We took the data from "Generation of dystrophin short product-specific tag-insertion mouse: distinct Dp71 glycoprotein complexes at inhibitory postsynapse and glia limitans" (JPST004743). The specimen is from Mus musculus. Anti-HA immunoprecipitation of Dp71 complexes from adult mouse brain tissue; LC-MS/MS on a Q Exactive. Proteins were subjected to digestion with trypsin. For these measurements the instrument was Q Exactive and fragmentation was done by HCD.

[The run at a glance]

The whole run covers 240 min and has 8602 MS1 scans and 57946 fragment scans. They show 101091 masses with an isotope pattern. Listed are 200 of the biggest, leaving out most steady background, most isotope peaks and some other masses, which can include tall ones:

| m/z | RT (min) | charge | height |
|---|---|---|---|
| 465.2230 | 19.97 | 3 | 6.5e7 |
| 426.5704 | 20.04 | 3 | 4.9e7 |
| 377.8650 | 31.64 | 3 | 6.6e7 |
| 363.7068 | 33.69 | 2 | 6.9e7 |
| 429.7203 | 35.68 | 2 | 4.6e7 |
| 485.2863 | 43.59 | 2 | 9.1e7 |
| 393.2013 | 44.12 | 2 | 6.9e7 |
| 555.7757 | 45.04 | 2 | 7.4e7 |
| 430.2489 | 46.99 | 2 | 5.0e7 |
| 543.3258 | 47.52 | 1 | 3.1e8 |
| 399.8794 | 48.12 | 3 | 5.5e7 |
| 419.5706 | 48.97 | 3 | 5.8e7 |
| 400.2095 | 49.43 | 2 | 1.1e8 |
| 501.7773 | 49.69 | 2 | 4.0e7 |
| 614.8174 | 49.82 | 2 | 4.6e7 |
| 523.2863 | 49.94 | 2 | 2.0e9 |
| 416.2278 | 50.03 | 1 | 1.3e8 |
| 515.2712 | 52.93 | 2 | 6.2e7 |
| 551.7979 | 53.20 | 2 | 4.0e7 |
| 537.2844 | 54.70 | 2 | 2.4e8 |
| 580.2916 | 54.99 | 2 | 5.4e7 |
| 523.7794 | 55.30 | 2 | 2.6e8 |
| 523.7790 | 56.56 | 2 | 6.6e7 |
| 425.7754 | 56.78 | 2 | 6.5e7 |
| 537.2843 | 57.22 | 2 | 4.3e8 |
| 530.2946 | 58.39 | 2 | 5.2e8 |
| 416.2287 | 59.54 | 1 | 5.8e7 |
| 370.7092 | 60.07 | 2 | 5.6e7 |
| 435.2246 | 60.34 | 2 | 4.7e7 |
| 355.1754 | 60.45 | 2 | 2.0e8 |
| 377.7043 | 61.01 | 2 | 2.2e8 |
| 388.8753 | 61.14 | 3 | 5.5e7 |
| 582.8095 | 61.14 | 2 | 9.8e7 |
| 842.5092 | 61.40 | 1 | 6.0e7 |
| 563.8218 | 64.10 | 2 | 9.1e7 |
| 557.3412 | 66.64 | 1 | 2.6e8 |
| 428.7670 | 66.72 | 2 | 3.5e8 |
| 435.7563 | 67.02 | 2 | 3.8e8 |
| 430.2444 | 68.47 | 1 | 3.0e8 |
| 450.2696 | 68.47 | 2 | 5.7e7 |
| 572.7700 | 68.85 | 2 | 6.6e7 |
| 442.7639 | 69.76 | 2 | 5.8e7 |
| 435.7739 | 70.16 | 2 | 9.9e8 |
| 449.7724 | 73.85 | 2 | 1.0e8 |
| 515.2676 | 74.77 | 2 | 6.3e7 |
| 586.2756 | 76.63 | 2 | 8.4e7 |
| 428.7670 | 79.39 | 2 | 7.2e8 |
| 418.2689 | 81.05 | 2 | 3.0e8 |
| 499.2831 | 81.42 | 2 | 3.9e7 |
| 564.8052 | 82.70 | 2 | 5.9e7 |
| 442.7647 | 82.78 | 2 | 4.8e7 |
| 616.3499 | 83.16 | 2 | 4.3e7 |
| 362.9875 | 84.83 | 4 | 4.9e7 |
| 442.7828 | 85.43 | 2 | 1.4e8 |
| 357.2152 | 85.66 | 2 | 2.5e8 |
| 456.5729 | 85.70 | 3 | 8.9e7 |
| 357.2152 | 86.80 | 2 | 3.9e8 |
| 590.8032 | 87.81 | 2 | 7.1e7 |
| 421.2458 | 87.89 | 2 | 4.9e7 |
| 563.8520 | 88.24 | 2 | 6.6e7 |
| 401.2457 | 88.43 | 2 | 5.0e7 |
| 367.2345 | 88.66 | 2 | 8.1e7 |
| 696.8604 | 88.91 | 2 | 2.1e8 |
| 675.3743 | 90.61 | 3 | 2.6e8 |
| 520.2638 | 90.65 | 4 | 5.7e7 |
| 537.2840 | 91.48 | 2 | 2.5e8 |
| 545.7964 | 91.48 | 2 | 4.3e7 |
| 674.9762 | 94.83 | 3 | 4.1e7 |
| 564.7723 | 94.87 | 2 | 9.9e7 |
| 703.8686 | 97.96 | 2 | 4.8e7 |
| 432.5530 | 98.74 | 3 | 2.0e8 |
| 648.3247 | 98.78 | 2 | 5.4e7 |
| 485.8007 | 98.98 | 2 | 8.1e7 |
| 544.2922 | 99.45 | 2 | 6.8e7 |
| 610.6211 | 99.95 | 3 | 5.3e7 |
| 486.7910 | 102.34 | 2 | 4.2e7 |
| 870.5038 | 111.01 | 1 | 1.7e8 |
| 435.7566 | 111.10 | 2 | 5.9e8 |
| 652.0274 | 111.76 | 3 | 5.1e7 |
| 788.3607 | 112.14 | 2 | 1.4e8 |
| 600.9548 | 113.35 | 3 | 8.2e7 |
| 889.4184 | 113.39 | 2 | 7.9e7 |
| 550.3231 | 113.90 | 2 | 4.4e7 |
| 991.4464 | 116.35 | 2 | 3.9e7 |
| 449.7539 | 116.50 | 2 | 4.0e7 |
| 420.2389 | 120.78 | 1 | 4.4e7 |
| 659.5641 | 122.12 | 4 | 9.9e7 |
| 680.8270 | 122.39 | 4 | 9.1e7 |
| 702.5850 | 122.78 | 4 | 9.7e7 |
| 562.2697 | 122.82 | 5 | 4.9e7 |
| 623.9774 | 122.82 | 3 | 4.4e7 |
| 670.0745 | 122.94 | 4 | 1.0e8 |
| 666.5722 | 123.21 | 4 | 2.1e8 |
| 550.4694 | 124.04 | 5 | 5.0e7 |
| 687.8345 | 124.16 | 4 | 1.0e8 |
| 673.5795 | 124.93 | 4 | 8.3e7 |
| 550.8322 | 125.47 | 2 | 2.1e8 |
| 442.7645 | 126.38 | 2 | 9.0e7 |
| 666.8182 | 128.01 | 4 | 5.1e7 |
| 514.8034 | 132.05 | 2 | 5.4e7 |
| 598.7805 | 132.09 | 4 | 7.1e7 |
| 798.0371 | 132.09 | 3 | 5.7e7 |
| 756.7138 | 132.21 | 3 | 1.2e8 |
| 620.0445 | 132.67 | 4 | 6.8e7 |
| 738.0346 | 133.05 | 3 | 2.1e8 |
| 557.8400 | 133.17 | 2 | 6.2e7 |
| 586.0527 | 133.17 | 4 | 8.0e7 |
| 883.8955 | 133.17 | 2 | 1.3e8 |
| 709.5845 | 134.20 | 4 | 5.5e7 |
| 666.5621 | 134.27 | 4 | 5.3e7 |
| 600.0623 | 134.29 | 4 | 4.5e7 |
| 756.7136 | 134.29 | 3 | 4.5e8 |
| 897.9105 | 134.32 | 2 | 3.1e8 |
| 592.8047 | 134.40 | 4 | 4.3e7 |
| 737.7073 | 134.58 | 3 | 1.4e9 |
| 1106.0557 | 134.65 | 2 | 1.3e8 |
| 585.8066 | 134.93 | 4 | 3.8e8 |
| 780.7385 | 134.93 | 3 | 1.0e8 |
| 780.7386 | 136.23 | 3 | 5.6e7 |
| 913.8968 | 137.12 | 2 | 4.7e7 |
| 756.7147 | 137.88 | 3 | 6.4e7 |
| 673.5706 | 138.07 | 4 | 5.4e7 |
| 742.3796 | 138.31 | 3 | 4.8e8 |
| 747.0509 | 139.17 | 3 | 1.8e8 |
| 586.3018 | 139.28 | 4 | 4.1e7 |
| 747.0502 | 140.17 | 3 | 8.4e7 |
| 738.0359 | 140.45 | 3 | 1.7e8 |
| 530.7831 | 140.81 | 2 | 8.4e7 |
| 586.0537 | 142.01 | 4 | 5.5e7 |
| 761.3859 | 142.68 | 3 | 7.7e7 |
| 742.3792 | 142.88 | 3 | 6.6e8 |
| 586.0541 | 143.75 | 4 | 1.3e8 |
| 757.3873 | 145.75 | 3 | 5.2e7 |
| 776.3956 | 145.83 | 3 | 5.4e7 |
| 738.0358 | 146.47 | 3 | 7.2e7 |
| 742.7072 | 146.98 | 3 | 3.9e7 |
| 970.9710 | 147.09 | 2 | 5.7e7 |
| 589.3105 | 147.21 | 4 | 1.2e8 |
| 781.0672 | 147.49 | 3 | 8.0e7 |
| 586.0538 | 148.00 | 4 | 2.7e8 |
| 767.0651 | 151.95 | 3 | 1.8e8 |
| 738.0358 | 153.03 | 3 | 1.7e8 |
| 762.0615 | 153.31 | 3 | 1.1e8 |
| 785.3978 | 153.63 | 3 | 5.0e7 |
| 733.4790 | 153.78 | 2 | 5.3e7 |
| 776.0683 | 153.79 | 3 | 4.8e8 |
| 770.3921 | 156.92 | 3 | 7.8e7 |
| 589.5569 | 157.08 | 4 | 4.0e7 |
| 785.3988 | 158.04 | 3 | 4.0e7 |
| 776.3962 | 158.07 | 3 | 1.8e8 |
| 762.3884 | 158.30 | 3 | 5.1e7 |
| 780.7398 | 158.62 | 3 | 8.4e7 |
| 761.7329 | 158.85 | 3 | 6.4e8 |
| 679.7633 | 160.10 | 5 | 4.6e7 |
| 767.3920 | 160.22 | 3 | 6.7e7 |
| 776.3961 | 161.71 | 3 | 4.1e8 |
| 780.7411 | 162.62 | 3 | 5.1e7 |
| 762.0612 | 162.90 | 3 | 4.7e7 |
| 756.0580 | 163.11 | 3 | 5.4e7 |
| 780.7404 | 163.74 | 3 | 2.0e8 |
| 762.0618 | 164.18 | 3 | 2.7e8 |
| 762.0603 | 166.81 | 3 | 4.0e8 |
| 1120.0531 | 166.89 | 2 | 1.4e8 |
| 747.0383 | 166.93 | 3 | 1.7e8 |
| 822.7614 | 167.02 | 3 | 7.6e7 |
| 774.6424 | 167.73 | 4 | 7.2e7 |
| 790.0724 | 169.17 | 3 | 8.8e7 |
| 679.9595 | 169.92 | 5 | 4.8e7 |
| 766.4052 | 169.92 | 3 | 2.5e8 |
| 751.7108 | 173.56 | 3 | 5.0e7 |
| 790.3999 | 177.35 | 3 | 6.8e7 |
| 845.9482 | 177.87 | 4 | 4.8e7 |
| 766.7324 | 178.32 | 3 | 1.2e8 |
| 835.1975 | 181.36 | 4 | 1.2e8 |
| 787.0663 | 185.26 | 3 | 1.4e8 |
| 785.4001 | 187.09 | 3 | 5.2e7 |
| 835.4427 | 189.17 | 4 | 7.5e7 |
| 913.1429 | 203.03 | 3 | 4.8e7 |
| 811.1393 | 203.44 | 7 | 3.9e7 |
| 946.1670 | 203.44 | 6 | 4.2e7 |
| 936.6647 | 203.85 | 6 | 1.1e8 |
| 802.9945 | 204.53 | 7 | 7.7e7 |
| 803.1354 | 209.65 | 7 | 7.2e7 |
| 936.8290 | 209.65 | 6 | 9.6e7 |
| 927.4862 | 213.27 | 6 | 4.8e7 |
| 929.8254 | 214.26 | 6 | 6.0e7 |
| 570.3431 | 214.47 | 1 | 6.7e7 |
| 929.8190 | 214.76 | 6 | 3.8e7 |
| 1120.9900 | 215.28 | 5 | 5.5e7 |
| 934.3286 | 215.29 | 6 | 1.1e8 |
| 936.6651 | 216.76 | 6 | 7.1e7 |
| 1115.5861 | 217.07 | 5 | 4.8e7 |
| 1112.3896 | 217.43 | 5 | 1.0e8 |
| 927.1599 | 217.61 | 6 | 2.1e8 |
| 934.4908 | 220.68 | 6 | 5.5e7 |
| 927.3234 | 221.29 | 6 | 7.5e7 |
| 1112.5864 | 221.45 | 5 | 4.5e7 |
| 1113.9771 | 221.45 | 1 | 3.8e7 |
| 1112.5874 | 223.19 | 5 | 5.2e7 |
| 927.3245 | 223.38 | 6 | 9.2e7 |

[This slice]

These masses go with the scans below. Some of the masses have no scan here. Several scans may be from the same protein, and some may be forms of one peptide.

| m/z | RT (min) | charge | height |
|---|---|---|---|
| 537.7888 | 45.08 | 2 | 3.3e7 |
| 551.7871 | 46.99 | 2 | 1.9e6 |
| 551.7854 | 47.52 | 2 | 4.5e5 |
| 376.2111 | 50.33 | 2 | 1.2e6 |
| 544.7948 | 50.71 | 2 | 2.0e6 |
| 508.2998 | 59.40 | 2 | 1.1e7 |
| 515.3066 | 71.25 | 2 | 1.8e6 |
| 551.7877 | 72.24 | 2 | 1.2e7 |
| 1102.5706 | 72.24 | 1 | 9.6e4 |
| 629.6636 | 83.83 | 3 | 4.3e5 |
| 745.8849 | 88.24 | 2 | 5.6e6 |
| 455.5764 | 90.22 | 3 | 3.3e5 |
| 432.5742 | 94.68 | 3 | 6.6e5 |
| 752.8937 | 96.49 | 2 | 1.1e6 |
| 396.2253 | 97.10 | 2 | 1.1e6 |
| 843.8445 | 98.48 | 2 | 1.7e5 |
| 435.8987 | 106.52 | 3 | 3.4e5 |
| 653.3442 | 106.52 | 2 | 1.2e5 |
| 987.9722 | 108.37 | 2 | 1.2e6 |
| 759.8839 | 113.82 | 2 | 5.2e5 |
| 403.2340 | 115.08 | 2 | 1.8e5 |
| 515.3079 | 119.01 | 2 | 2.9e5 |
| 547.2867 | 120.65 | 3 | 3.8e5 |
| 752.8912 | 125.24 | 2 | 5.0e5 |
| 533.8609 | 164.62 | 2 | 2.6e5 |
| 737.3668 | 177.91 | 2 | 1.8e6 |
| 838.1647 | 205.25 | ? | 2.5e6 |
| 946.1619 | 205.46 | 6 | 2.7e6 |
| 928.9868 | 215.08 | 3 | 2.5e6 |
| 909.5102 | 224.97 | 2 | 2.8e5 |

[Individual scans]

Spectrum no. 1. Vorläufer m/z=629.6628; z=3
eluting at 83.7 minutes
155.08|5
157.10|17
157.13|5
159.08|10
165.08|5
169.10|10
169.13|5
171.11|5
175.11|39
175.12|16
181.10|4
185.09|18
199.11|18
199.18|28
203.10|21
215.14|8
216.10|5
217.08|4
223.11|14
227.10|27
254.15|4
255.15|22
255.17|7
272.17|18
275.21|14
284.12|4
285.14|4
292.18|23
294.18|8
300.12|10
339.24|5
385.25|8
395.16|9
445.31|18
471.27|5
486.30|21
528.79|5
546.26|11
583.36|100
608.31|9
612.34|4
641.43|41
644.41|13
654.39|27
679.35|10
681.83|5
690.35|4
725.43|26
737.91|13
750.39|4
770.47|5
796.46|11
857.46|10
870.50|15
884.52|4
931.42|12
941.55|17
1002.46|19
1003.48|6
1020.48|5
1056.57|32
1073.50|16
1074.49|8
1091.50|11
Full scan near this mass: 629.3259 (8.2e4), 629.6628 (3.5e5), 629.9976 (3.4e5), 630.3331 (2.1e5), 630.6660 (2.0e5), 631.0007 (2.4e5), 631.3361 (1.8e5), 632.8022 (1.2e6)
Proposed sequence: EGPEPRPEGAAAAAPTLPR
Probability: 99%
Other contenders: none close
Assigned peaks:
175.12  y1
272.17  y2
385.25  y3
486.30  y4
583.36  y5
292.18  y5++
654.39  y6
725.43  y7
796.46  y8
737.91  y15++
284.12  b3
1020.48  b10
1091.50  b11
546.26  b11++
255.15  y2-NH3
395.16  b4-H2O
931.42  b9-H2O
1002.46  b10-H2O
1073.50  b11-H2O
1074.49  b11-NH3
159.08  a2
155.08  GP internal
169.10  AP internal
171.11  PT-CO internal
181.10  PT-H2O internal
199.11  PT internal
215.14  TL internal
227.10  PE internal
608.31  PRPEGA internal

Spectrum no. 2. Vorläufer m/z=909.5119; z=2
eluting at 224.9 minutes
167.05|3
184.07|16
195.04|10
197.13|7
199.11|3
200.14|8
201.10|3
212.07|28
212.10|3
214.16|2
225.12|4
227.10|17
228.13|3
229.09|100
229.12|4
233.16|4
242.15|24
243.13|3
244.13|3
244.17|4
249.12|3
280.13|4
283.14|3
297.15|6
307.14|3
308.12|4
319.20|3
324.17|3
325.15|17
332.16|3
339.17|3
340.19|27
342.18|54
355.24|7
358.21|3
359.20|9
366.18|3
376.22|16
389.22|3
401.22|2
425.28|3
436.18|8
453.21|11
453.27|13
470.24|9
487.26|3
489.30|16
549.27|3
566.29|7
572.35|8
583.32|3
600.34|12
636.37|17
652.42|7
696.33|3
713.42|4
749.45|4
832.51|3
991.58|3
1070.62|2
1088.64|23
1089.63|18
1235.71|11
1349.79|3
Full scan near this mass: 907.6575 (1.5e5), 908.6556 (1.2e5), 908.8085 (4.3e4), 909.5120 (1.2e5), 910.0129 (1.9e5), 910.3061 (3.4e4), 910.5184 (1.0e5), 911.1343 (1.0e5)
Proposed sequence: NNLQLFPELLFLGTAK
Probability: 99%
Other contenders: none close
Assigned peaks:
319.20  y3
376.22  y4
489.30  y5
636.37  y6
749.45  y7
991.58  y9
1088.64  y10
1235.71  y11
229.09  b2
342.18  b3
470.24  b4
583.32  b5
200.14  y2-H2O
358.21  y4-H2O
1070.62  y10-H2O
212.07  b2-NH3
324.17  b3-H2O
325.15  b3-NH3
453.21  b4-NH3
566.29  b5-NH3
201.10  a2
199.11  PE-CO internal
214.16  LQ-CO internal
225.12  EL-H2O internal
227.10  PE internal
228.13  NL internal
242.15  LQ internal
243.13  EL internal
340.19  PEL internal
355.24  LQL internal
389.22  QLF internal
453.27  PELL internal
487.26  LFPE internal
600.34  PELLF internal
713.42  PELLFL internal

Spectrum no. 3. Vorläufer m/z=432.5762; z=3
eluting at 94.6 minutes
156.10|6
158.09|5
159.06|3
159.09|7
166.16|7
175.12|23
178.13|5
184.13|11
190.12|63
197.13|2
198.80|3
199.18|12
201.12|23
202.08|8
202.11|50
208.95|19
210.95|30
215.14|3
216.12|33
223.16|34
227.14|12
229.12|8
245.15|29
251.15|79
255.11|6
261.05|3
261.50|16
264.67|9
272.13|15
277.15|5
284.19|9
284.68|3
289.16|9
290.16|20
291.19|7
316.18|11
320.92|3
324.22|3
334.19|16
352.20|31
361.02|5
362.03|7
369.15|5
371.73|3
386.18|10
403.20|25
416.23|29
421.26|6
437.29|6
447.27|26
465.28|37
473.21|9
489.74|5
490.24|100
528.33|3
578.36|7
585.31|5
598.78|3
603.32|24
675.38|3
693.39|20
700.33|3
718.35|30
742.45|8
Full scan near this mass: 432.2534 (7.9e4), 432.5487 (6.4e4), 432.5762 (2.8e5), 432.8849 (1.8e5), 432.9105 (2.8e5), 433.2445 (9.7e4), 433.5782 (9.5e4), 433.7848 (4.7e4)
Proposed sequence: HLTLIDLSNNR
Probability: 99%
Other contenders: none close
Assigned peaks:
175.12  y1
289.16  y2
403.20  y3
202.11  y3++
490.24  y4
603.32  y5
718.35  y6
251.15  b2
352.20  b3
465.28  b4
578.36  b5
693.39  b6
158.09  y1-NH3
272.13  y2-NH3
386.18  y3-NH3
473.21  y4-NH3
585.31  y5-H2O
700.33  y6-H2O
334.19  b3-H2O
447.27  b4-H2O
675.38  b6-H2O
223.16  a2
437.29  a4
197.13  LT-H2O internal
201.12  LS internal
202.08  SN internal
215.14  LT internal
229.12  ID internal

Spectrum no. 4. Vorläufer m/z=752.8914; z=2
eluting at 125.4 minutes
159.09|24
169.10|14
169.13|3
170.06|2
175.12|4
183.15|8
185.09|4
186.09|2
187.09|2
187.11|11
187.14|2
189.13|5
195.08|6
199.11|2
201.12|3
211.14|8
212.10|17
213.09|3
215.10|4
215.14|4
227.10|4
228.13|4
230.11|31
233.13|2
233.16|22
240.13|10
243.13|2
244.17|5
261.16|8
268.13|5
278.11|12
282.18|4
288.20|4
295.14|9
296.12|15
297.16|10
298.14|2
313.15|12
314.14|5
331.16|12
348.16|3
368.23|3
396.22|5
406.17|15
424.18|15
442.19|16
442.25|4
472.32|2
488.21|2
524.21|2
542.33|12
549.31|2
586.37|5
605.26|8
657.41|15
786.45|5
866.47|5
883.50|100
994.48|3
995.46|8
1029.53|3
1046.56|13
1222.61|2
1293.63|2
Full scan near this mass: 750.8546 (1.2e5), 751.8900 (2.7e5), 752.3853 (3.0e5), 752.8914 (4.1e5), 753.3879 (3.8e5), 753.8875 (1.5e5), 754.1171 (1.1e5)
Proposed sequence: QTTQYPEANALVR[Methyl]
Probability: 90%
Other contenders: none close
Assigned peaks:
189.13  y1
288.20  y2
472.32  y4
586.37  y5
657.41  y6
786.45  y7
883.50  y8
442.25  y8++
1046.56  y9
230.11  b2
331.16  b3
866.47  y8-NH3
1029.53  y9-NH3
212.10  b2-H2O
213.09  b2-NH3
313.15  b3-H2O
314.14  b3-NH3
442.19  b4-NH3
605.26  b5-NH3
186.09  AN internal
199.11  PE-CO internal
227.10  PE internal

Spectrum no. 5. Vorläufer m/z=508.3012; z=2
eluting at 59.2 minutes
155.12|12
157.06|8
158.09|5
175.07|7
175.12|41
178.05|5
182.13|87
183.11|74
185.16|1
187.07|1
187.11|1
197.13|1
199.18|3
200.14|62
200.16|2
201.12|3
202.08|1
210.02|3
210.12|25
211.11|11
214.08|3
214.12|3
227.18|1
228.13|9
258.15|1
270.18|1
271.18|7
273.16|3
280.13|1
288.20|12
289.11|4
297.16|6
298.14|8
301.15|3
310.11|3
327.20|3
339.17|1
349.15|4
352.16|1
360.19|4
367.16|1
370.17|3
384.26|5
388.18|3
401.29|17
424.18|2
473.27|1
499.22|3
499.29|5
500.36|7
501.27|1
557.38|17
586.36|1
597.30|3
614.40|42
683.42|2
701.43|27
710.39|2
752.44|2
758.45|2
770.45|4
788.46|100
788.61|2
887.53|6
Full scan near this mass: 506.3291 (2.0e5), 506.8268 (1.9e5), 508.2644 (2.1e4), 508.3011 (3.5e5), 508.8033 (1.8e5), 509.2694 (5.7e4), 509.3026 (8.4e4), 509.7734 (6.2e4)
Proposed sequence: QVSSGGVLLR
Probability: 99%
Other contenders: none close
Assigned peaks:
175.12  y1
288.20  y2
401.29  y3
500.36  y4
557.38  y5
614.40  y6
701.43  y7
788.46  y8
887.53  y9
228.13  b2
158.09  y1-NH3
271.18  y2-NH3
384.26  y3-NH3
683.42  y7-H2O
770.45  y8-H2O
210.12  b2-H2O
211.11  b2-NH3
297.16  b3-H2O
298.14  b3-NH3
499.22  b6-NH3
597.30  b7-H2O
710.39  b8-H2O
200.14  a2
499.29  p-H2O++
157.06  SS-H2O internal
175.07  SS internal
187.11  VS internal
199.18  LL-CO internal
202.08  SGG internal
214.12  GGV internal
227.18  LL internal
270.18  GVL internal
289.11  SSGG internal
301.15  SGGV internal
327.20  GGVL internal

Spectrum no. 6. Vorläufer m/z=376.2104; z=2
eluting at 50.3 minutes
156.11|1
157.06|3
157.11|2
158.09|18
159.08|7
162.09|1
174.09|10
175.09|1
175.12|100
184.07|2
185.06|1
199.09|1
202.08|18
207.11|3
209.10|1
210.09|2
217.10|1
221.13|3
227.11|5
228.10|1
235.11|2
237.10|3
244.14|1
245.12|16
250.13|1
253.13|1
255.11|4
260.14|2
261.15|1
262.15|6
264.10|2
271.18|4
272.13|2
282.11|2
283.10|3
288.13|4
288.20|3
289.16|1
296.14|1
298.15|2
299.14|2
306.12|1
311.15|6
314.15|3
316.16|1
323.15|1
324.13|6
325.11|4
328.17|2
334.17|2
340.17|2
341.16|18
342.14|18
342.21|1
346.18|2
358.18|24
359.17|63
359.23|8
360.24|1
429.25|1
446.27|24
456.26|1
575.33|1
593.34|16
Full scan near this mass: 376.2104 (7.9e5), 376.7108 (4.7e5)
Proposed sequence: GTFSALR
Probability: 98%
Other contenders: none close
Assigned peaks:
175.12  y1
288.20  y2
446.27  y4
593.34  y5
159.08  b2
157.11  y1-H2O
158.09  y1-NH3
271.18  y2-NH3
342.21  y3-NH3
429.25  y4-NH3
575.33  y5-H2O
288.13  b3-H2O
207.11  FS-CO internal
217.10  FS-H2O internal
235.11  FS internal

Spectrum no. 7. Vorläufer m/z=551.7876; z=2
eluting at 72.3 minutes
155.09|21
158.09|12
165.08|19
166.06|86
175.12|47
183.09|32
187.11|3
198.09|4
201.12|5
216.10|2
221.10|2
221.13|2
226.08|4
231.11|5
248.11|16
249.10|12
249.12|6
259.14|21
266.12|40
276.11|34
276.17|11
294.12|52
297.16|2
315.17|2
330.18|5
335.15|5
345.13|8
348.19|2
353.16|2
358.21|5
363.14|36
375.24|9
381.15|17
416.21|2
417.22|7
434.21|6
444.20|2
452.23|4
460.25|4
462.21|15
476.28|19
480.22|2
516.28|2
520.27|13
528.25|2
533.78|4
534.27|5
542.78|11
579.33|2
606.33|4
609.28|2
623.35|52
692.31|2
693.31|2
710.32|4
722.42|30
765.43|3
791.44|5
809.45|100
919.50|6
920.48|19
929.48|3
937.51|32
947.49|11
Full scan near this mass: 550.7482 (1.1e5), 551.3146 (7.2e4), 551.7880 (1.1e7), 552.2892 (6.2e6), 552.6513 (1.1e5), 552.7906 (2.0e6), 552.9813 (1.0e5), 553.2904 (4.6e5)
Proposed sequence: [Formyl]-HQSVFTVTR
Probability: 90%
Other contenders: none close
Assigned peaks:
175.12  y1
276.17  y2
375.24  y3
476.28  y4
623.35  y5
722.42  y6
809.45  y7
937.51  y8
166.06  b1
294.12  b2
381.15  b3
480.22  b4
158.09  y1-NH3
259.14  y2-NH3
358.21  y3-NH3
606.33  y5-NH3
791.44  y7-H2O
919.50  y8-H2O
920.48  y8-NH3
460.25  y8-H2O++
276.11  b2-H2O
363.14  b3-H2O
462.21  b4-H2O
609.28  b5-H2O
710.32  b6-H2O
266.12  a2
353.16  a3
452.23  a4
542.78  p-H2O++
187.11  SV internal
198.09  QS-H2O internal
201.12  TV internal
216.10  QS internal
221.13  FT-CO internal
231.11  FT-H2O internal
249.12  FT internal
297.16  QSV-H2O internal
315.17  QSV internal
330.18  VFT-H2O internal
348.19  VFT internal

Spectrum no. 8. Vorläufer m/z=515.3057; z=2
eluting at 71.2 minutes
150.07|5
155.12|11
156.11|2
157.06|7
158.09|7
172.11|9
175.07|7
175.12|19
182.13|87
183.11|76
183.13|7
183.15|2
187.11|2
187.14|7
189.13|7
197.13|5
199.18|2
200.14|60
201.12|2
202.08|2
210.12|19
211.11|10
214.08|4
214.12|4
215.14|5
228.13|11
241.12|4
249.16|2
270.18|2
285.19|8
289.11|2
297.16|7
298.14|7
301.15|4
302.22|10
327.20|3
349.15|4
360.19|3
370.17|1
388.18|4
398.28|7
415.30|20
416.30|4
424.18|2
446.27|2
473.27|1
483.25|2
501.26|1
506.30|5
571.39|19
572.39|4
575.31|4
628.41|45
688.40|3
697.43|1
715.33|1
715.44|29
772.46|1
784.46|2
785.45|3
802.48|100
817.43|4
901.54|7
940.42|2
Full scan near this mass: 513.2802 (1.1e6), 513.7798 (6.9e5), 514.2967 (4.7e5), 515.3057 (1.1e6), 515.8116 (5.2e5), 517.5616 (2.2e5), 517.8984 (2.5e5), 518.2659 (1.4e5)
Relative to scan 5, this peptide measures about 14.01 Da heavier. Recurring here: scan 5's b2. Shifted by that mass: that scan's y2 to 302.22, y3 to 415.30, y5 to 571.39, y6 to 628.41, y7 to 715.44.
Proposed sequence: QVSSGGVLLR[Methyl]
Probability: 85%
Other contenders: none close
Assigned peaks:
189.13  y1
302.22  y2
415.30  y3
571.39  y5
628.41  y6
715.44  y7
802.48  y8
901.54  y9
228.13  b2
172.11  y1-NH3
285.19  y2-NH3
398.28  y3-NH3
697.43  y7-H2O
784.46  y8-H2O
785.45  y8-NH3
210.12  b2-H2O
211.11  b2-NH3
297.16  b3-H2O
298.14  b3-NH3
200.14  a2
506.30  p-H2O++
157.06  SS-H2O internal
175.07  SS internal
187.11  VS internal
202.08  SGG internal
214.12  GGV internal
270.18  GVL internal
301.15  SGGV internal
327.20  GGVL internal

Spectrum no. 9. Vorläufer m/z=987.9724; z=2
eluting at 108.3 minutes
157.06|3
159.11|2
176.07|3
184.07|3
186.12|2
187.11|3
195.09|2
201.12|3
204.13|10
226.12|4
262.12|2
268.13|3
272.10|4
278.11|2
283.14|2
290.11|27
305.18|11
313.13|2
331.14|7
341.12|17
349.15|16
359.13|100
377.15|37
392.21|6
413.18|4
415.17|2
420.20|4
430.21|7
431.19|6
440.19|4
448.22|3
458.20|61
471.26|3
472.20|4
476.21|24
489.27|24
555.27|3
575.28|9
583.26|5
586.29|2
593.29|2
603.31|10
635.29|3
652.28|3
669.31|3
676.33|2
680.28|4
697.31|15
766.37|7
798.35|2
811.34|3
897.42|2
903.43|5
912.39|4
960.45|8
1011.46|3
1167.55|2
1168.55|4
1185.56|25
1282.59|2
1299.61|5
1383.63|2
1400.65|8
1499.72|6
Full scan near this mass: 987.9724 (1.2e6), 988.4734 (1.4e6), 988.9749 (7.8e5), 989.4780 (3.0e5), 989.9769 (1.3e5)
Proposed sequence: [Formyl]-FNSVVTNPQGHYNPSTGK
Probability: 90%
Other contenders: none close
Assigned peaks:
204.13  y2
305.18  y3
392.21  y4
489.27  y5
603.31  y6
766.37  y7
903.43  y8
960.45  y9
1185.56  y11
593.29  y11++
1299.61  y12
1400.65  y13
1499.72  y14
176.07  b1
290.11  b2
377.15  b3
476.21  b4
575.28  b5
676.33  b6
186.12  y2-H2O
187.11  y2-NH3
471.26  y5-H2O
586.29  y6-NH3
1167.55  y11-H2O
1168.55  y11-NH3
1282.59  y12-NH3
1383.63  y13-NH3
272.10  b2-H2O
359.13  b3-H2O
458.20  b4-H2O
262.12  a2
349.15  a3
448.22  a4
195.09  GH internal
201.12  VT internal
226.12  PQ internal
278.11  YN internal
283.14  PQG internal
415.17  HYN internal
420.20  PQGH internal
472.20  GHYN internal
583.26  PQGHY internal
697.31  PQGHYN internal

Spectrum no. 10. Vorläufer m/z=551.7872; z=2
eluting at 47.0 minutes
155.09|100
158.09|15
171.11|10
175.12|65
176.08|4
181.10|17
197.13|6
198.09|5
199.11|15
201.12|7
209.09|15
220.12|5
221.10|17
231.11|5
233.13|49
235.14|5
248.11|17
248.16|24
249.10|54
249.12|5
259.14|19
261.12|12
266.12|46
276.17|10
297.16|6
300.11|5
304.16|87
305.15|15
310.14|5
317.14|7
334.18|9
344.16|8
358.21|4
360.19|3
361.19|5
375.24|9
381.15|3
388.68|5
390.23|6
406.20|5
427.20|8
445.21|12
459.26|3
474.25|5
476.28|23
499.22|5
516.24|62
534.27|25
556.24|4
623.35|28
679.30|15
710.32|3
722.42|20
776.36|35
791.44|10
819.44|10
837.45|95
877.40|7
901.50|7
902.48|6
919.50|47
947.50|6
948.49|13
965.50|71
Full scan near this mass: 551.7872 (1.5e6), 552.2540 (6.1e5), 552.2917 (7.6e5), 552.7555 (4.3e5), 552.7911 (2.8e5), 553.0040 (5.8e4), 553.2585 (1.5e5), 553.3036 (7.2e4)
Same precursor as scan 7, but 25 min earlier. A modification may sit on another residue here, which would move the fragments between the two sites. Shared peaks include that scan's b3, y1, y2, y3, y4, y5 and y6.
Proposed sequence: HQS[Formyl]VFTVTR
Probability: 90%
Other contenders: none close
Assigned peaks:
175.12  y1
276.17  y2
375.24  y3
476.28  y4
623.35  y5
722.42  y6
837.45  y7
965.50  y8
266.12  b2
381.15  b3
158.09  y1-NH3
259.14  y2-NH3
358.21  y3-NH3
459.26  y4-NH3
819.44  y7-H2O
947.50  y8-H2O
474.25  y8-H2O++
248.11  b2-H2O
249.10  b2-NH3
710.32  b6-H2O
201.12  TV internal
231.11  FT-H2O internal
249.12  FT internal

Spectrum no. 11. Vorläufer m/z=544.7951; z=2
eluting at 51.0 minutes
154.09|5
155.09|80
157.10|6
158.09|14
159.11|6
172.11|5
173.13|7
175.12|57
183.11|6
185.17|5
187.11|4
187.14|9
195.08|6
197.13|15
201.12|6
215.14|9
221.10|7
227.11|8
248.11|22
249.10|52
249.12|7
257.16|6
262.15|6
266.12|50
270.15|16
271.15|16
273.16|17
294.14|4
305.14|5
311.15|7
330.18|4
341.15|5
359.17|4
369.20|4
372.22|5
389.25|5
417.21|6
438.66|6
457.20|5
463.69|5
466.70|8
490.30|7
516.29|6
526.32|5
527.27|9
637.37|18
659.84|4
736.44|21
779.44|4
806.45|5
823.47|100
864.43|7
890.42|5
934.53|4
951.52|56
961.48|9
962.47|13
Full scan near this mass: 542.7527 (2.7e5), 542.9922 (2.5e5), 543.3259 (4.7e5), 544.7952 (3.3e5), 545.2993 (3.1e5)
Relative to scan 10, this peptide measures about 13.98 Da lighter. Recurring here: scan 10's b2. Shifted by that mass: that scan's y7 to 823.47, y8 to 951.52.
Proposed sequence: HQSVFTVTR[Methyl]
Probability: 75%
Other contenders: none close
Assigned peaks:
389.25  y3
490.30  y4
637.37  y5
736.44  y6
823.47  y7
951.52  y8
266.12  b2
172.11  y1-NH3
273.16  y2-NH3
372.22  y3-NH3
248.11  b2-H2O
249.10  b2-NH3
159.11  SV-CO internal
173.13  TV-CO internal
183.11  TV-H2O internal
187.11  SV internal
201.12  TV internal
249.12  FT internal

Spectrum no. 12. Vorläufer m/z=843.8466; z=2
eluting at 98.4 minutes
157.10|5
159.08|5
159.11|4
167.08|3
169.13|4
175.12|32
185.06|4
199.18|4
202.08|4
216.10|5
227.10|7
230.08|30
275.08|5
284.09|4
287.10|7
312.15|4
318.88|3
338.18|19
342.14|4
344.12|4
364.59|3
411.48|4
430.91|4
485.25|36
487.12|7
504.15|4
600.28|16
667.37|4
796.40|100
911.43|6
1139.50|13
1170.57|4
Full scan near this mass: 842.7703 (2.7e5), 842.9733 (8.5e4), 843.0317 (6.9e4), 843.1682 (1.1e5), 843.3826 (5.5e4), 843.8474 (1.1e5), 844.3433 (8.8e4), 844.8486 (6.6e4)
Proposed sequence: NDGTC[Carbamidomethyl]NNDPVDFYR
Probability: 99%
Other contenders: none close
Assigned peaks:
175.12  y1
338.18  y2
485.25  y3
600.28  y4
796.40  y6
911.43  y7
1139.50  y9
230.08  b2
287.10  b3
202.08  a2
159.08  GT internal
275.08  C[Carbamidomethyl]N internal
312.15  DPV internal
344.12  NND internal

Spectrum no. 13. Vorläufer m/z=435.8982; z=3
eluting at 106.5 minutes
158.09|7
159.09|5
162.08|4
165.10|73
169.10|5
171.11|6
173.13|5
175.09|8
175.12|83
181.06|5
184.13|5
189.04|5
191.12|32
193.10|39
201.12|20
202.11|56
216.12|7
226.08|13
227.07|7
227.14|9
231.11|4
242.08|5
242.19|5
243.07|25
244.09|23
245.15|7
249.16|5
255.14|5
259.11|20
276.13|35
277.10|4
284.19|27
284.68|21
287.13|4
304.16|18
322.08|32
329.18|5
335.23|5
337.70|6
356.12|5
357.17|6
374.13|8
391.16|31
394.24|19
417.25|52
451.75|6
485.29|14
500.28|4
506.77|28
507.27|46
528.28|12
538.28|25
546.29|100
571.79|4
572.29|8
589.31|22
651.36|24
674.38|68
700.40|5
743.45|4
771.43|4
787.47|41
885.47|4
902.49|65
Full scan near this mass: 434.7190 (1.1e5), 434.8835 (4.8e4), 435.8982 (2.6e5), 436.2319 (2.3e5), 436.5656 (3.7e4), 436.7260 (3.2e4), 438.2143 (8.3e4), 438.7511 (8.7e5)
Proposed sequence: GAFQDLKELER
Probability: 99%
Other contenders: none close
Assigned peaks:
175.12  y1
304.16  y2
417.25  y3
546.29  y4
674.38  y5
337.70  y5++
787.47  y6
394.24  y6++
902.49  y7
451.75  y7++
589.31  y9++
276.13  b3
158.09  y1-NH3
287.13  y2-NH3
528.28  y4-H2O
329.18  y5-NH3++
885.47  y7-NH3
506.77  y8-H2O++
507.27  y8-NH3++
242.19  LK internal
244.09  QD internal
357.17  QDL internal
391.16  FQD internal

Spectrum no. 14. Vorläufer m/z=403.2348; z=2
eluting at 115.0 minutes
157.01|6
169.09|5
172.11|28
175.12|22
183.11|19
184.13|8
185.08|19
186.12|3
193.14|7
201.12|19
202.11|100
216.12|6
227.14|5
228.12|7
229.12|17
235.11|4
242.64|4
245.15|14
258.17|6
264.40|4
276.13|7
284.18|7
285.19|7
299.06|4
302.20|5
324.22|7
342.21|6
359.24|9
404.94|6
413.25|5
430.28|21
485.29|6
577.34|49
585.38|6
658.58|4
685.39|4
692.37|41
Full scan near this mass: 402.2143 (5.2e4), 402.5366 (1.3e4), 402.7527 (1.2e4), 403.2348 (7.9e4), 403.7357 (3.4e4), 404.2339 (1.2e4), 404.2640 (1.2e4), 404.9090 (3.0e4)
Proposed sequence: IDFAGLR[Methyl]
Probability: 65%
Other contenders: none close
Assigned peaks:
359.24  y3
430.28  y4
577.34  y5
692.37  y6
229.12  b2
172.11  y1-NH3
285.19  y2-NH3
342.21  y3-NH3
413.25  y4-NH3
201.12  a2
276.13  FAG internal

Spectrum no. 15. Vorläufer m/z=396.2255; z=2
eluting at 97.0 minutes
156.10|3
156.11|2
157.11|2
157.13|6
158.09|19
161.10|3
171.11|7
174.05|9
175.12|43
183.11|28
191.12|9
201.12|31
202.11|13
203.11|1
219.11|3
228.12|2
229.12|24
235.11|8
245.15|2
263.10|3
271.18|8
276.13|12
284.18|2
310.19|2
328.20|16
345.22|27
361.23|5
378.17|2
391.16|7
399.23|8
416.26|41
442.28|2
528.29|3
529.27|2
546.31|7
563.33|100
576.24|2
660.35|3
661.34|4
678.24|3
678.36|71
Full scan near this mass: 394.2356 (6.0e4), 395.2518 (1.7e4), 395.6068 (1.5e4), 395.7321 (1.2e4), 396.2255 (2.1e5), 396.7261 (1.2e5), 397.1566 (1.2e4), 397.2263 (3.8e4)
Proposed sequence: IDFAGLR
Probability: 99%
Other contenders: none close
Assigned peaks:
175.12  y1
345.22  y3
416.26  y4
563.33  y5
678.36  y6
229.12  b2
157.11  y1-H2O
158.09  y1-NH3
271.18  y2-NH3
328.20  y3-NH3
399.23  y4-NH3
546.31  y5-NH3
660.35  y6-H2O
201.12  a2
171.11  GL internal
191.12  FA-CO internal
219.11  FA internal
235.11  DF-CO internal
263.10  DF internal
276.13  FAG internal
391.16  DFAG internal

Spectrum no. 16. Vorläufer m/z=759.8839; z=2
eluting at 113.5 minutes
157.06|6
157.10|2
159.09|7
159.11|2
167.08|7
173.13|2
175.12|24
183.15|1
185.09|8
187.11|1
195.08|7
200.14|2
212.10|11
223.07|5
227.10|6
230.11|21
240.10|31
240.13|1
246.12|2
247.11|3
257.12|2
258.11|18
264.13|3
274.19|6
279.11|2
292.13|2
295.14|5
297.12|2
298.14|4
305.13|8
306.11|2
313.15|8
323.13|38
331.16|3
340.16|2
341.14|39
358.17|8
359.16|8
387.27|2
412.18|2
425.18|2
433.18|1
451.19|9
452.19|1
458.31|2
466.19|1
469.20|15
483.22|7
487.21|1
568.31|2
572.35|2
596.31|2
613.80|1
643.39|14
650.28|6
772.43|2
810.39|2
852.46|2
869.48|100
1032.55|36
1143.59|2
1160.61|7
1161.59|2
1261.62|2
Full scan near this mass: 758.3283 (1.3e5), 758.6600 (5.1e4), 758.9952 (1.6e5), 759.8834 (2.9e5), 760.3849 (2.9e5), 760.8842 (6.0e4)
Proposed sequence: [Formyl]-QTTQYPEANALVR
Probability: 90%
Other contenders: none close
Assigned peaks:
175.12  y1
274.19  y2
387.27  y3
458.31  y4
572.35  y5
643.39  y6
772.43  y7
869.48  y8
1032.55  y9
1160.61  y10
157.06  b1
258.11  b2
359.16  b3
487.21  b4
650.28  b5
852.46  y8-NH3
1143.59  y10-NH3
240.10  b2-H2O
341.14  b3-H2O
469.20  b4-H2O
230.11  a2
331.16  a3
227.10  PE internal
257.12  ANA internal
264.13  QY-CO internal
292.13  QY internal
298.14  PEA internal
412.18  PEAN internal
483.22  PEANA internal
596.31  PEANAL internal

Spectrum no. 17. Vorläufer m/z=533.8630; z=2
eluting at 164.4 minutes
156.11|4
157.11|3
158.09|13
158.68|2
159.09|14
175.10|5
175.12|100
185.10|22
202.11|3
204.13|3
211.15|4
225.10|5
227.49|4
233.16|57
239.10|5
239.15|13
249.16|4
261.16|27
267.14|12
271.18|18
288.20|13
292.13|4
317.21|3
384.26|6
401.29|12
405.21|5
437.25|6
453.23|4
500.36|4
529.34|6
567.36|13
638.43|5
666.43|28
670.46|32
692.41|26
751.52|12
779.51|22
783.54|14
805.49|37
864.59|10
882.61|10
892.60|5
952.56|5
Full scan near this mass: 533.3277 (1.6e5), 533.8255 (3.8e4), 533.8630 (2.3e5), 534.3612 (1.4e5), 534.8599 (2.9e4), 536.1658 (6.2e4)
Proposed sequence: SVRLPLLLR
Probability: 30%
Other contenders: none close
Assigned peaks:
175.12  y1
288.20  y2
401.29  y3
666.43  b6
779.51  b7
892.60  b8
157.11  y1-H2O
158.09  y1-NH3
271.18  y2-NH3
384.26  y3-NH3
638.43  a6
751.52  a7
Further peaks fit a co-eluting peptide: LFLYQILR, 2+, precursor 533.33. Ions: b2 261.16, y4 529.34, y5 692.41, y6 805.49, y7 952.56

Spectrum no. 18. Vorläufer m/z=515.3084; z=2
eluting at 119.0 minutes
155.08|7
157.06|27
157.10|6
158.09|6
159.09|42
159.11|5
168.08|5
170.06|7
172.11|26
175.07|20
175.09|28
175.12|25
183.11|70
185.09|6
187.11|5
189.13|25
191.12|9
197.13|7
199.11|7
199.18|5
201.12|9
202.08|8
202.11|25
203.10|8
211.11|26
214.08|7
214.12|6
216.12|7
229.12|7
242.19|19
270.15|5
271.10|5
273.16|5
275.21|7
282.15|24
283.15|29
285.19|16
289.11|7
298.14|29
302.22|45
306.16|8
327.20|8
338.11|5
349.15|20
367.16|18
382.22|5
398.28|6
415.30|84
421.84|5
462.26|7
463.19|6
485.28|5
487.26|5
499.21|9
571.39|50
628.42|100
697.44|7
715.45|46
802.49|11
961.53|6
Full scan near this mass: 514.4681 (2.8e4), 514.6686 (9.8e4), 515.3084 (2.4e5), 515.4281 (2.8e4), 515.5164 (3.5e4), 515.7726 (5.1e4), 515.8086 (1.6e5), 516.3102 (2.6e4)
Same precursor as scan 8, but 48 min later. Shared peaks include scan 8's y1, y2, y3, y5, y6, y7 and y8.
Proposed sequence: QVSSGGVLLR[Methyl]
Probability: 90%
Other contenders: none close
Assigned peaks:
189.13  y1
302.22  y2
415.30  y3
571.39  y5
628.42  y6
715.45  y7
802.49  y8
172.11  y1-NH3
285.19  y2-NH3
398.28  y3-NH3
697.44  y7-H2O
211.11  b2-NH3
298.14  b3-NH3
499.21  b6-NH3
157.06  SS-H2O internal
157.10  GV internal
159.11  VS-CO internal
175.07  SS internal
187.11  VS internal
202.08  SGG internal
214.12  GGV internal
289.11  SSGG internal
327.20  GGVL internal

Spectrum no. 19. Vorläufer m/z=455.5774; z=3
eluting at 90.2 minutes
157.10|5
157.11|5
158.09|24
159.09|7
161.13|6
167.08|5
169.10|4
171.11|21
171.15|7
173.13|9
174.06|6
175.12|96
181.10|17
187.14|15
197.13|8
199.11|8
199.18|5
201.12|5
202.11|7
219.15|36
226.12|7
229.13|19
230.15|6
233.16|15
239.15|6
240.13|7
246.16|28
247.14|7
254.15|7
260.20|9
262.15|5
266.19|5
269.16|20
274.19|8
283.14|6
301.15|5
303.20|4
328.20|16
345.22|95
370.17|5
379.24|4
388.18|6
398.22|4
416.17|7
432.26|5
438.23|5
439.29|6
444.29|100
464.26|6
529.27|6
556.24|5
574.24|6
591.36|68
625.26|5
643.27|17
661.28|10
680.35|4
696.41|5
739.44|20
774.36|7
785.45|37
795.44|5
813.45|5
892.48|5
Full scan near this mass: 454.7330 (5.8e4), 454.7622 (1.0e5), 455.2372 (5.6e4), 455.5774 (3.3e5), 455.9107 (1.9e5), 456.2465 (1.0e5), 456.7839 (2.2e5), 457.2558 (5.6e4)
Proposed sequence: DGKDSASLFVVAR
Probability: 99%
Other contenders: none close
Assigned peaks:
175.12  y1
246.16  y2
345.22  y3
444.29  y4
591.36  y5
398.22  y11+++
301.15  b3
416.17  b4
574.24  b6
661.28  b7
774.36  b8
157.11  y1-H2O
158.09  y1-NH3
229.13  y2-NH3
328.20  y3-NH3
283.14  b3-H2O
556.24  b6-H2O
643.27  b7-H2O
388.18  a4
171.11  VA internal
173.13  SL-CO internal
201.12  SL internal
219.15  FV-CO internal
247.14  FV internal

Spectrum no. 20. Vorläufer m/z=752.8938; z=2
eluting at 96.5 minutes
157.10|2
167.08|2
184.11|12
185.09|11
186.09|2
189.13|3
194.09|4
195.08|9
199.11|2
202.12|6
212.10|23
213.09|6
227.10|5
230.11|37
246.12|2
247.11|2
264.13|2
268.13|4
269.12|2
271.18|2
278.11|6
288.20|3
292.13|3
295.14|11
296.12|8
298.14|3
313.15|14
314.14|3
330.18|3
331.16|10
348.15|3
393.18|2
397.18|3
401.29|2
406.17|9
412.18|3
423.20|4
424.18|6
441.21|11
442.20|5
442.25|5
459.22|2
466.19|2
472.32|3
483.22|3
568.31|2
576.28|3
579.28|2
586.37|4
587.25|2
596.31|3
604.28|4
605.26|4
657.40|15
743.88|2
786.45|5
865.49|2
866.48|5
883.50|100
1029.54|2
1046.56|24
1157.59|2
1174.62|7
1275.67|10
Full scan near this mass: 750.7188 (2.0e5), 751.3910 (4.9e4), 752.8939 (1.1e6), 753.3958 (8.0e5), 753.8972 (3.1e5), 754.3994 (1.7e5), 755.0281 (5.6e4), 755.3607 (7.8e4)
The same precursor as scan 4, but 29 min earlier. Recurring here: scan 4's y2, y4, y5, y6, y7, y8, y8++ and y9.
Proposed sequence: QTTQYPEANALVR[Methyl]
Probability: 90%
Other contenders: none close
Assigned peaks:
189.13  y1
288.20  y2
401.29  y3
472.32  y4
586.37  y5
657.40  y6
786.45  y7
883.50  y8
442.25  y8++
1046.56  y9
1174.62  y10
1275.67  y11
230.11  b2
331.16  b3
459.22  b4
271.18  y2-NH3
865.49  y8-H2O
866.48  y8-NH3
1029.54  y9-NH3
1157.59  y10-NH3
212.10  b2-H2O
213.09  b2-NH3
313.15  b3-H2O
314.14  b3-NH3
441.21  b4-H2O
604.28  b5-H2O
605.26  b5-NH3
202.12  a2
743.88  p-H2O++
186.09  AN internal
199.11  PE-CO internal
227.10  PE internal
264.13  QY-CO internal
292.13  QY internal
298.14  PEA internal
393.18  TQY internal
412.18  PEAN internal
483.22  PEANA internal

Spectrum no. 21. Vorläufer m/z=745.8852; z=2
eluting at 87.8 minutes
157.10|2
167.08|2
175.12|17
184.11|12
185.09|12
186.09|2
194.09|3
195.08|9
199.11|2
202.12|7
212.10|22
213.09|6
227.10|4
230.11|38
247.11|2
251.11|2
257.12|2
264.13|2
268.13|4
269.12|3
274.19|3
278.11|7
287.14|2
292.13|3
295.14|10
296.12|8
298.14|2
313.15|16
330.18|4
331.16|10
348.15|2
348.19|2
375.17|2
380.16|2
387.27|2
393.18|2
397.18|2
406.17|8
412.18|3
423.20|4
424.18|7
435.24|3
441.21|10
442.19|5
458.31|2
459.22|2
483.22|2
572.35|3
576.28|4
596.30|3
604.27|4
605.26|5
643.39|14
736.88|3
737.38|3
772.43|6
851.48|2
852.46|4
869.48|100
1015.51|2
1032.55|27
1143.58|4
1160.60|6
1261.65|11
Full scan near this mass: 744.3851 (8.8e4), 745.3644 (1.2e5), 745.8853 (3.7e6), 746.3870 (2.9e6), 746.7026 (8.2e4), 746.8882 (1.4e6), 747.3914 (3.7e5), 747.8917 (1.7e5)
Against scan 4, the neutral mass is about 14.01 Da lighter. The peaks in common include scan 4's b2 and b3. Shifted by that mass: that scan's y1 to 175.12, y2 to 274.19, y4 to 458.31, y5 to 572.35, y6 to 643.39.
Proposed sequence: QTTQYPEANALVR
Probability: 99%
Other contenders: none close
Assigned peaks:
175.12  y1
274.19  y2
387.27  y3
458.31  y4
572.35  y5
643.39  y6
772.43  y7
869.48  y8
435.24  y8++
1032.55  y9
1160.60  y10
1261.65  y11
230.11  b2
331.16  b3
459.22  b4
851.48  y8-H2O
852.46  y8-NH3
1015.51  y9-NH3
1143.58  y10-NH3
212.10  b2-H2O
213.09  b2-NH3
313.15  b3-H2O
441.21  b4-H2O
442.19  b4-NH3
604.27  b5-H2O
605.26  b5-NH3
202.12  a2
736.88  p-H2O++
186.09  AN internal
199.11  PE-CO internal
227.10  PE internal
257.12  ANA internal
264.13  QY-CO internal
292.13  QY internal
298.14  PEA internal
375.17  TQY-H2O internal
393.18  TQY internal
412.18  PEAN internal
483.22  PEANA internal
596.30  PEANAL internal
737.38  p-H2O++ isotope

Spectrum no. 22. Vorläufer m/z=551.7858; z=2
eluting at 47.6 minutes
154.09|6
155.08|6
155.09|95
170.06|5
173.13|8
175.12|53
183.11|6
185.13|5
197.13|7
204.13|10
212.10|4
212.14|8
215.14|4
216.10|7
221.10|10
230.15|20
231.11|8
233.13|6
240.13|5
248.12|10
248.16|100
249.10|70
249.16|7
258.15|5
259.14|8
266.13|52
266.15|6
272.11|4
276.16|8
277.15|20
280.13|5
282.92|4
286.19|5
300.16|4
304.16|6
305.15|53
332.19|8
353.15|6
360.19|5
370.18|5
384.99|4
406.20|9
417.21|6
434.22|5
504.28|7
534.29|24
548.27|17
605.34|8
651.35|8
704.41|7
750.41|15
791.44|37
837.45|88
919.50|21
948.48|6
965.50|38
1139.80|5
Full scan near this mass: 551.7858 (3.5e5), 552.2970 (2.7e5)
Proposed sequence: HQSVFTVT[Formyl]R
Probability: 45%
Other contenders: HQSVFT[Formyl]VTR 40%
The doubt is over which residue is modified.
Assigned peaks (best match):
175.12  y1
304.16  y2
504.28  y4
651.35  y5
750.41  y6
837.45  y7
965.50  y8
266.13  b2
353.15  b3
300.16  b5++
948.48  y8-NH3
248.12  b2-H2O
249.10  b2-NH3
434.22  b4-H2O

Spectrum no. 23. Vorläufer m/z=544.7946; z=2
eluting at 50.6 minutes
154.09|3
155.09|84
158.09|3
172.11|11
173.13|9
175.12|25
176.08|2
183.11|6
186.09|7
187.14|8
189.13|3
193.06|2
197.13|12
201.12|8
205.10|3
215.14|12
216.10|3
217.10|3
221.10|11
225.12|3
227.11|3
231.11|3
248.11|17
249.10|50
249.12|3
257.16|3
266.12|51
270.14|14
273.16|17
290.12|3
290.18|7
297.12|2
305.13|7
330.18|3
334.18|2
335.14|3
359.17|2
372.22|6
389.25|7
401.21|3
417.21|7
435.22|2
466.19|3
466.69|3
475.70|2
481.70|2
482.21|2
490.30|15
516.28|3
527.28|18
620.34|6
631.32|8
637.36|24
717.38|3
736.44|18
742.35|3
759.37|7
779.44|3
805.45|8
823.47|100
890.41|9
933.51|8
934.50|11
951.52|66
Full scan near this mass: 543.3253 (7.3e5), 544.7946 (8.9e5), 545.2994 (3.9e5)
Relative to scan 10, this peptide measures about 13.99 Da lighter. The peaks in common include scan 10's b2. Moved by the same mass: that scan's y7 to 823.47, y8 to 951.52.
Proposed sequence: HQSVFTVTR[Methyl]
Probability: 85%
Other contenders: none close
Assigned peaks:
189.13  y1
290.18  y2
389.25  y3
490.30  y4
637.36  y5
736.44  y6
823.47  y7
951.52  y8
266.12  b2
172.11  y1-NH3
273.16  y2-NH3
372.22  y3-NH3
620.34  y5-NH3
805.45  y7-H2O
933.51  y8-H2O
934.50  y8-NH3
248.11  b2-H2O
249.10  b2-NH3
335.14  b3-H2O
173.13  TV-CO internal
183.11  TV-H2O internal
201.12  TV internal
216.10  QS internal
231.11  FT-H2O internal
249.12  FT internal
334.18  SVF internal
435.22  SVFT internal

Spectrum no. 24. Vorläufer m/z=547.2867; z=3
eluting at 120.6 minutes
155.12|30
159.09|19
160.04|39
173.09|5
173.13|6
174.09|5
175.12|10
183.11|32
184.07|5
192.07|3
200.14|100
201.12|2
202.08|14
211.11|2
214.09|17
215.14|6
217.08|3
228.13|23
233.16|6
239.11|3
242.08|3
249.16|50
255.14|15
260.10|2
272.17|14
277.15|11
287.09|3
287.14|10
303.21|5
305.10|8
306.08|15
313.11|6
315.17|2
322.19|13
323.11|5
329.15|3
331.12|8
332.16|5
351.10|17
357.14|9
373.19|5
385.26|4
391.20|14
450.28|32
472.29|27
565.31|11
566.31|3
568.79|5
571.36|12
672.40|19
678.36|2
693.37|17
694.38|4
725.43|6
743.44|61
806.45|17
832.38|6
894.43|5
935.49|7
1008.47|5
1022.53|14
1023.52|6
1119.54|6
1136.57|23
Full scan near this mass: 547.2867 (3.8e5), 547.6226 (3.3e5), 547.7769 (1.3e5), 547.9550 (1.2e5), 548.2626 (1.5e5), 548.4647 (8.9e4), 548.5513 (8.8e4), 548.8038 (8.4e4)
Proposed sequence: NLYINSELQDFRK
Probability: 99%
Other contenders: none close
Assigned peaks:
303.21  y2
450.28  y3
565.31  y4
693.37  y5
806.45  y6
935.49  y7
1022.53  y8
1136.57  y9
568.79  y9++
228.13  b2
391.20  b3
1119.54  y9-NH3
211.11  b2-NH3
373.19  b3-H2O
200.14  a2
313.11  NSE-H2O internal
315.17  INS internal
331.12  NSE internal

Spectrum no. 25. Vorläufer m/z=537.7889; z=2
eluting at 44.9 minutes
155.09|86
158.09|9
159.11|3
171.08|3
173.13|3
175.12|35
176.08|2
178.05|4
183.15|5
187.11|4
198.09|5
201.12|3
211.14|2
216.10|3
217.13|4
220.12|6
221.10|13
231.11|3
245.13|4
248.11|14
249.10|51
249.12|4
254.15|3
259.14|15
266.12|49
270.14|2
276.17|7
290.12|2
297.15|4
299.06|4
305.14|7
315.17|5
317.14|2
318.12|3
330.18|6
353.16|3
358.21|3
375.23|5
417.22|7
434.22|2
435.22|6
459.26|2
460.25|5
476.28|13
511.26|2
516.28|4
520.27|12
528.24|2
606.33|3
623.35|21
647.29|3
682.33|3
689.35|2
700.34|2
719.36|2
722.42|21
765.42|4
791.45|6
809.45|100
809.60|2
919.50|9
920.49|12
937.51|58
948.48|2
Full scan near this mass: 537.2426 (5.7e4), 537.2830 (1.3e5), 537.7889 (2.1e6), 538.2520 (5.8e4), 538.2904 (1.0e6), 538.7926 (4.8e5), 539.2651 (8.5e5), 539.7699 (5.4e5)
Relative to scan 23, this peptide measures about 14.01 Da lighter. The peaks in common include that scan's b2. Moved by the same mass: scan 23's y1 to 175.12, y2 to 276.17, y3 to 375.23, y4 to 476.28, y5 to 623.35.
Proposed sequence: HQSVFTVTR
Probability: 99%
Other contenders: none close
Assigned peaks:
175.12  y1
276.17  y2
375.23  y3
476.28  y4
623.35  y5
722.42  y6
809.45  y7
937.51  y8
266.12  b2
353.16  b3
700.34  b6
158.09  y1-NH3
259.14  y2-NH3
358.21  y3-NH3
459.26  y4-NH3
606.33  y5-NH3
791.45  y7-H2O
919.50  y8-H2O
920.49  y8-NH3
460.25  y8-H2O++
248.11  b2-H2O
249.10  b2-NH3
434.22  b4-H2O
682.33  b6-H2O
159.11  SV-CO internal
173.13  TV-CO internal
187.11  SV internal
198.09  QS-H2O internal
201.12  TV internal
216.10  QS internal
231.11  FT-H2O internal
249.12  FT internal
297.15  QSV-H2O internal
315.17  QSV internal
435.22  SVFT internal

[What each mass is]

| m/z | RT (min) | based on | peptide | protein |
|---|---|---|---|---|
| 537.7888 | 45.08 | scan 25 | HQSVFTVTR | C1qc |
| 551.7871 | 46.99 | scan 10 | HQS[Formyl]VFTVTR | C1qc |
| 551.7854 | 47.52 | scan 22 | HQSVFTVT[Formyl]R (site uncertain) | C1qc |
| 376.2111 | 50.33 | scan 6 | GTFSALR | Slit2 |
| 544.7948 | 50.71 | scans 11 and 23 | HQSVFTVTR[Methyl] | C1qc |
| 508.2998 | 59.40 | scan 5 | QVSSGGVLLR | C1qc |
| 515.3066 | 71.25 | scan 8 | QVSSGGVLLR[Methyl] | C1qc |
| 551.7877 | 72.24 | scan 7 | [Formyl]-HQSVFTVTR | C1qc |
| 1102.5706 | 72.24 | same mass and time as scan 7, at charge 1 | [Formyl]-HQSVFTVTR | C1qc |
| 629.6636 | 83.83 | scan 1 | EGPEPRPEGAAAAAPTLPR | Klf13 |
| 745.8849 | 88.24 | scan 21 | QTTQYPEANALVR | C1qc |
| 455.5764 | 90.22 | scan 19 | DGKDSASLFVVAR | Klf13 |
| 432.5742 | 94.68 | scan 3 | HLTLIDLSNNR | Slit2 |
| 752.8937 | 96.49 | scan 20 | QTTQYPEANALVR[Methyl] | C1qc |
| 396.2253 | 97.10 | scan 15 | IDFAGLR | Slit2 |
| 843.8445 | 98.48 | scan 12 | NDGTC[Carbamidomethyl]NNDPVDFYR | Slit2 |
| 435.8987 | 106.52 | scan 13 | GAFQDLKELER | Slit2 |
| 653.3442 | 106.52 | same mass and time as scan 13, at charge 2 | GAFQDLKELER | Slit2 |
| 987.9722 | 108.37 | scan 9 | [Formyl]-FNSVVTNPQGHYNPSTGK | C1qc |
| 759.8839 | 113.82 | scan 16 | [Formyl]-QTTQYPEANALVR | C1qc |
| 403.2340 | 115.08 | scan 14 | IDFAGLR[Methyl] (uncertain) | Slit2, if the peptide is right |
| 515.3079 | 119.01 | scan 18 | QVSSGGVLLR[Methyl] | C1qc |
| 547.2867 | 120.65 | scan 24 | NLYINSELQDFRK | Slit2 |
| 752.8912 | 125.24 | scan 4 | QTTQYPEANALVR[Methyl] | C1qc |
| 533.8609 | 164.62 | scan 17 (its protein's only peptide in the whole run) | SVRLPLLLR (only a guess) | Mthfd1l, if the peptide is right (rests on one peptide) |
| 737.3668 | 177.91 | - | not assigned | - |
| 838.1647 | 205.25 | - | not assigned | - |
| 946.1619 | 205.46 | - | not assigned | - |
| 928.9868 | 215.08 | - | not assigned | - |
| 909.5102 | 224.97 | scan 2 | NNLQLFPELLFLGTAK | Slit2 |

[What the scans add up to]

- Scans 1 and 19: 2 peptides of Krueppel-like factor 13 (Klf13, Q9JJZ6). These scans cover residues 29-47 and 53-65 of its 289 residues.
- Scans 2, 3, 6, 12, 13, 15 and 24: 7 peptides of Slit homolog 2 protein (Slit2, Q9R1B9). These scans cover residues 73-79, 97-107, 113-128, 414-420, 770-780, 921-934 and 1302-1314 of its 1521 residues. Scan 14 may belong here too.
- Scans 4, 5, 7, 8, 9, 10, 16, 18, 20, 21, 22, 23 and 25: 4 peptides of Complement C1q subcomponent subunit C (C1qc, Q02105). These scans cover residues 119-158 and 202-211 of its 246 residues. Scan 11 may belong here too.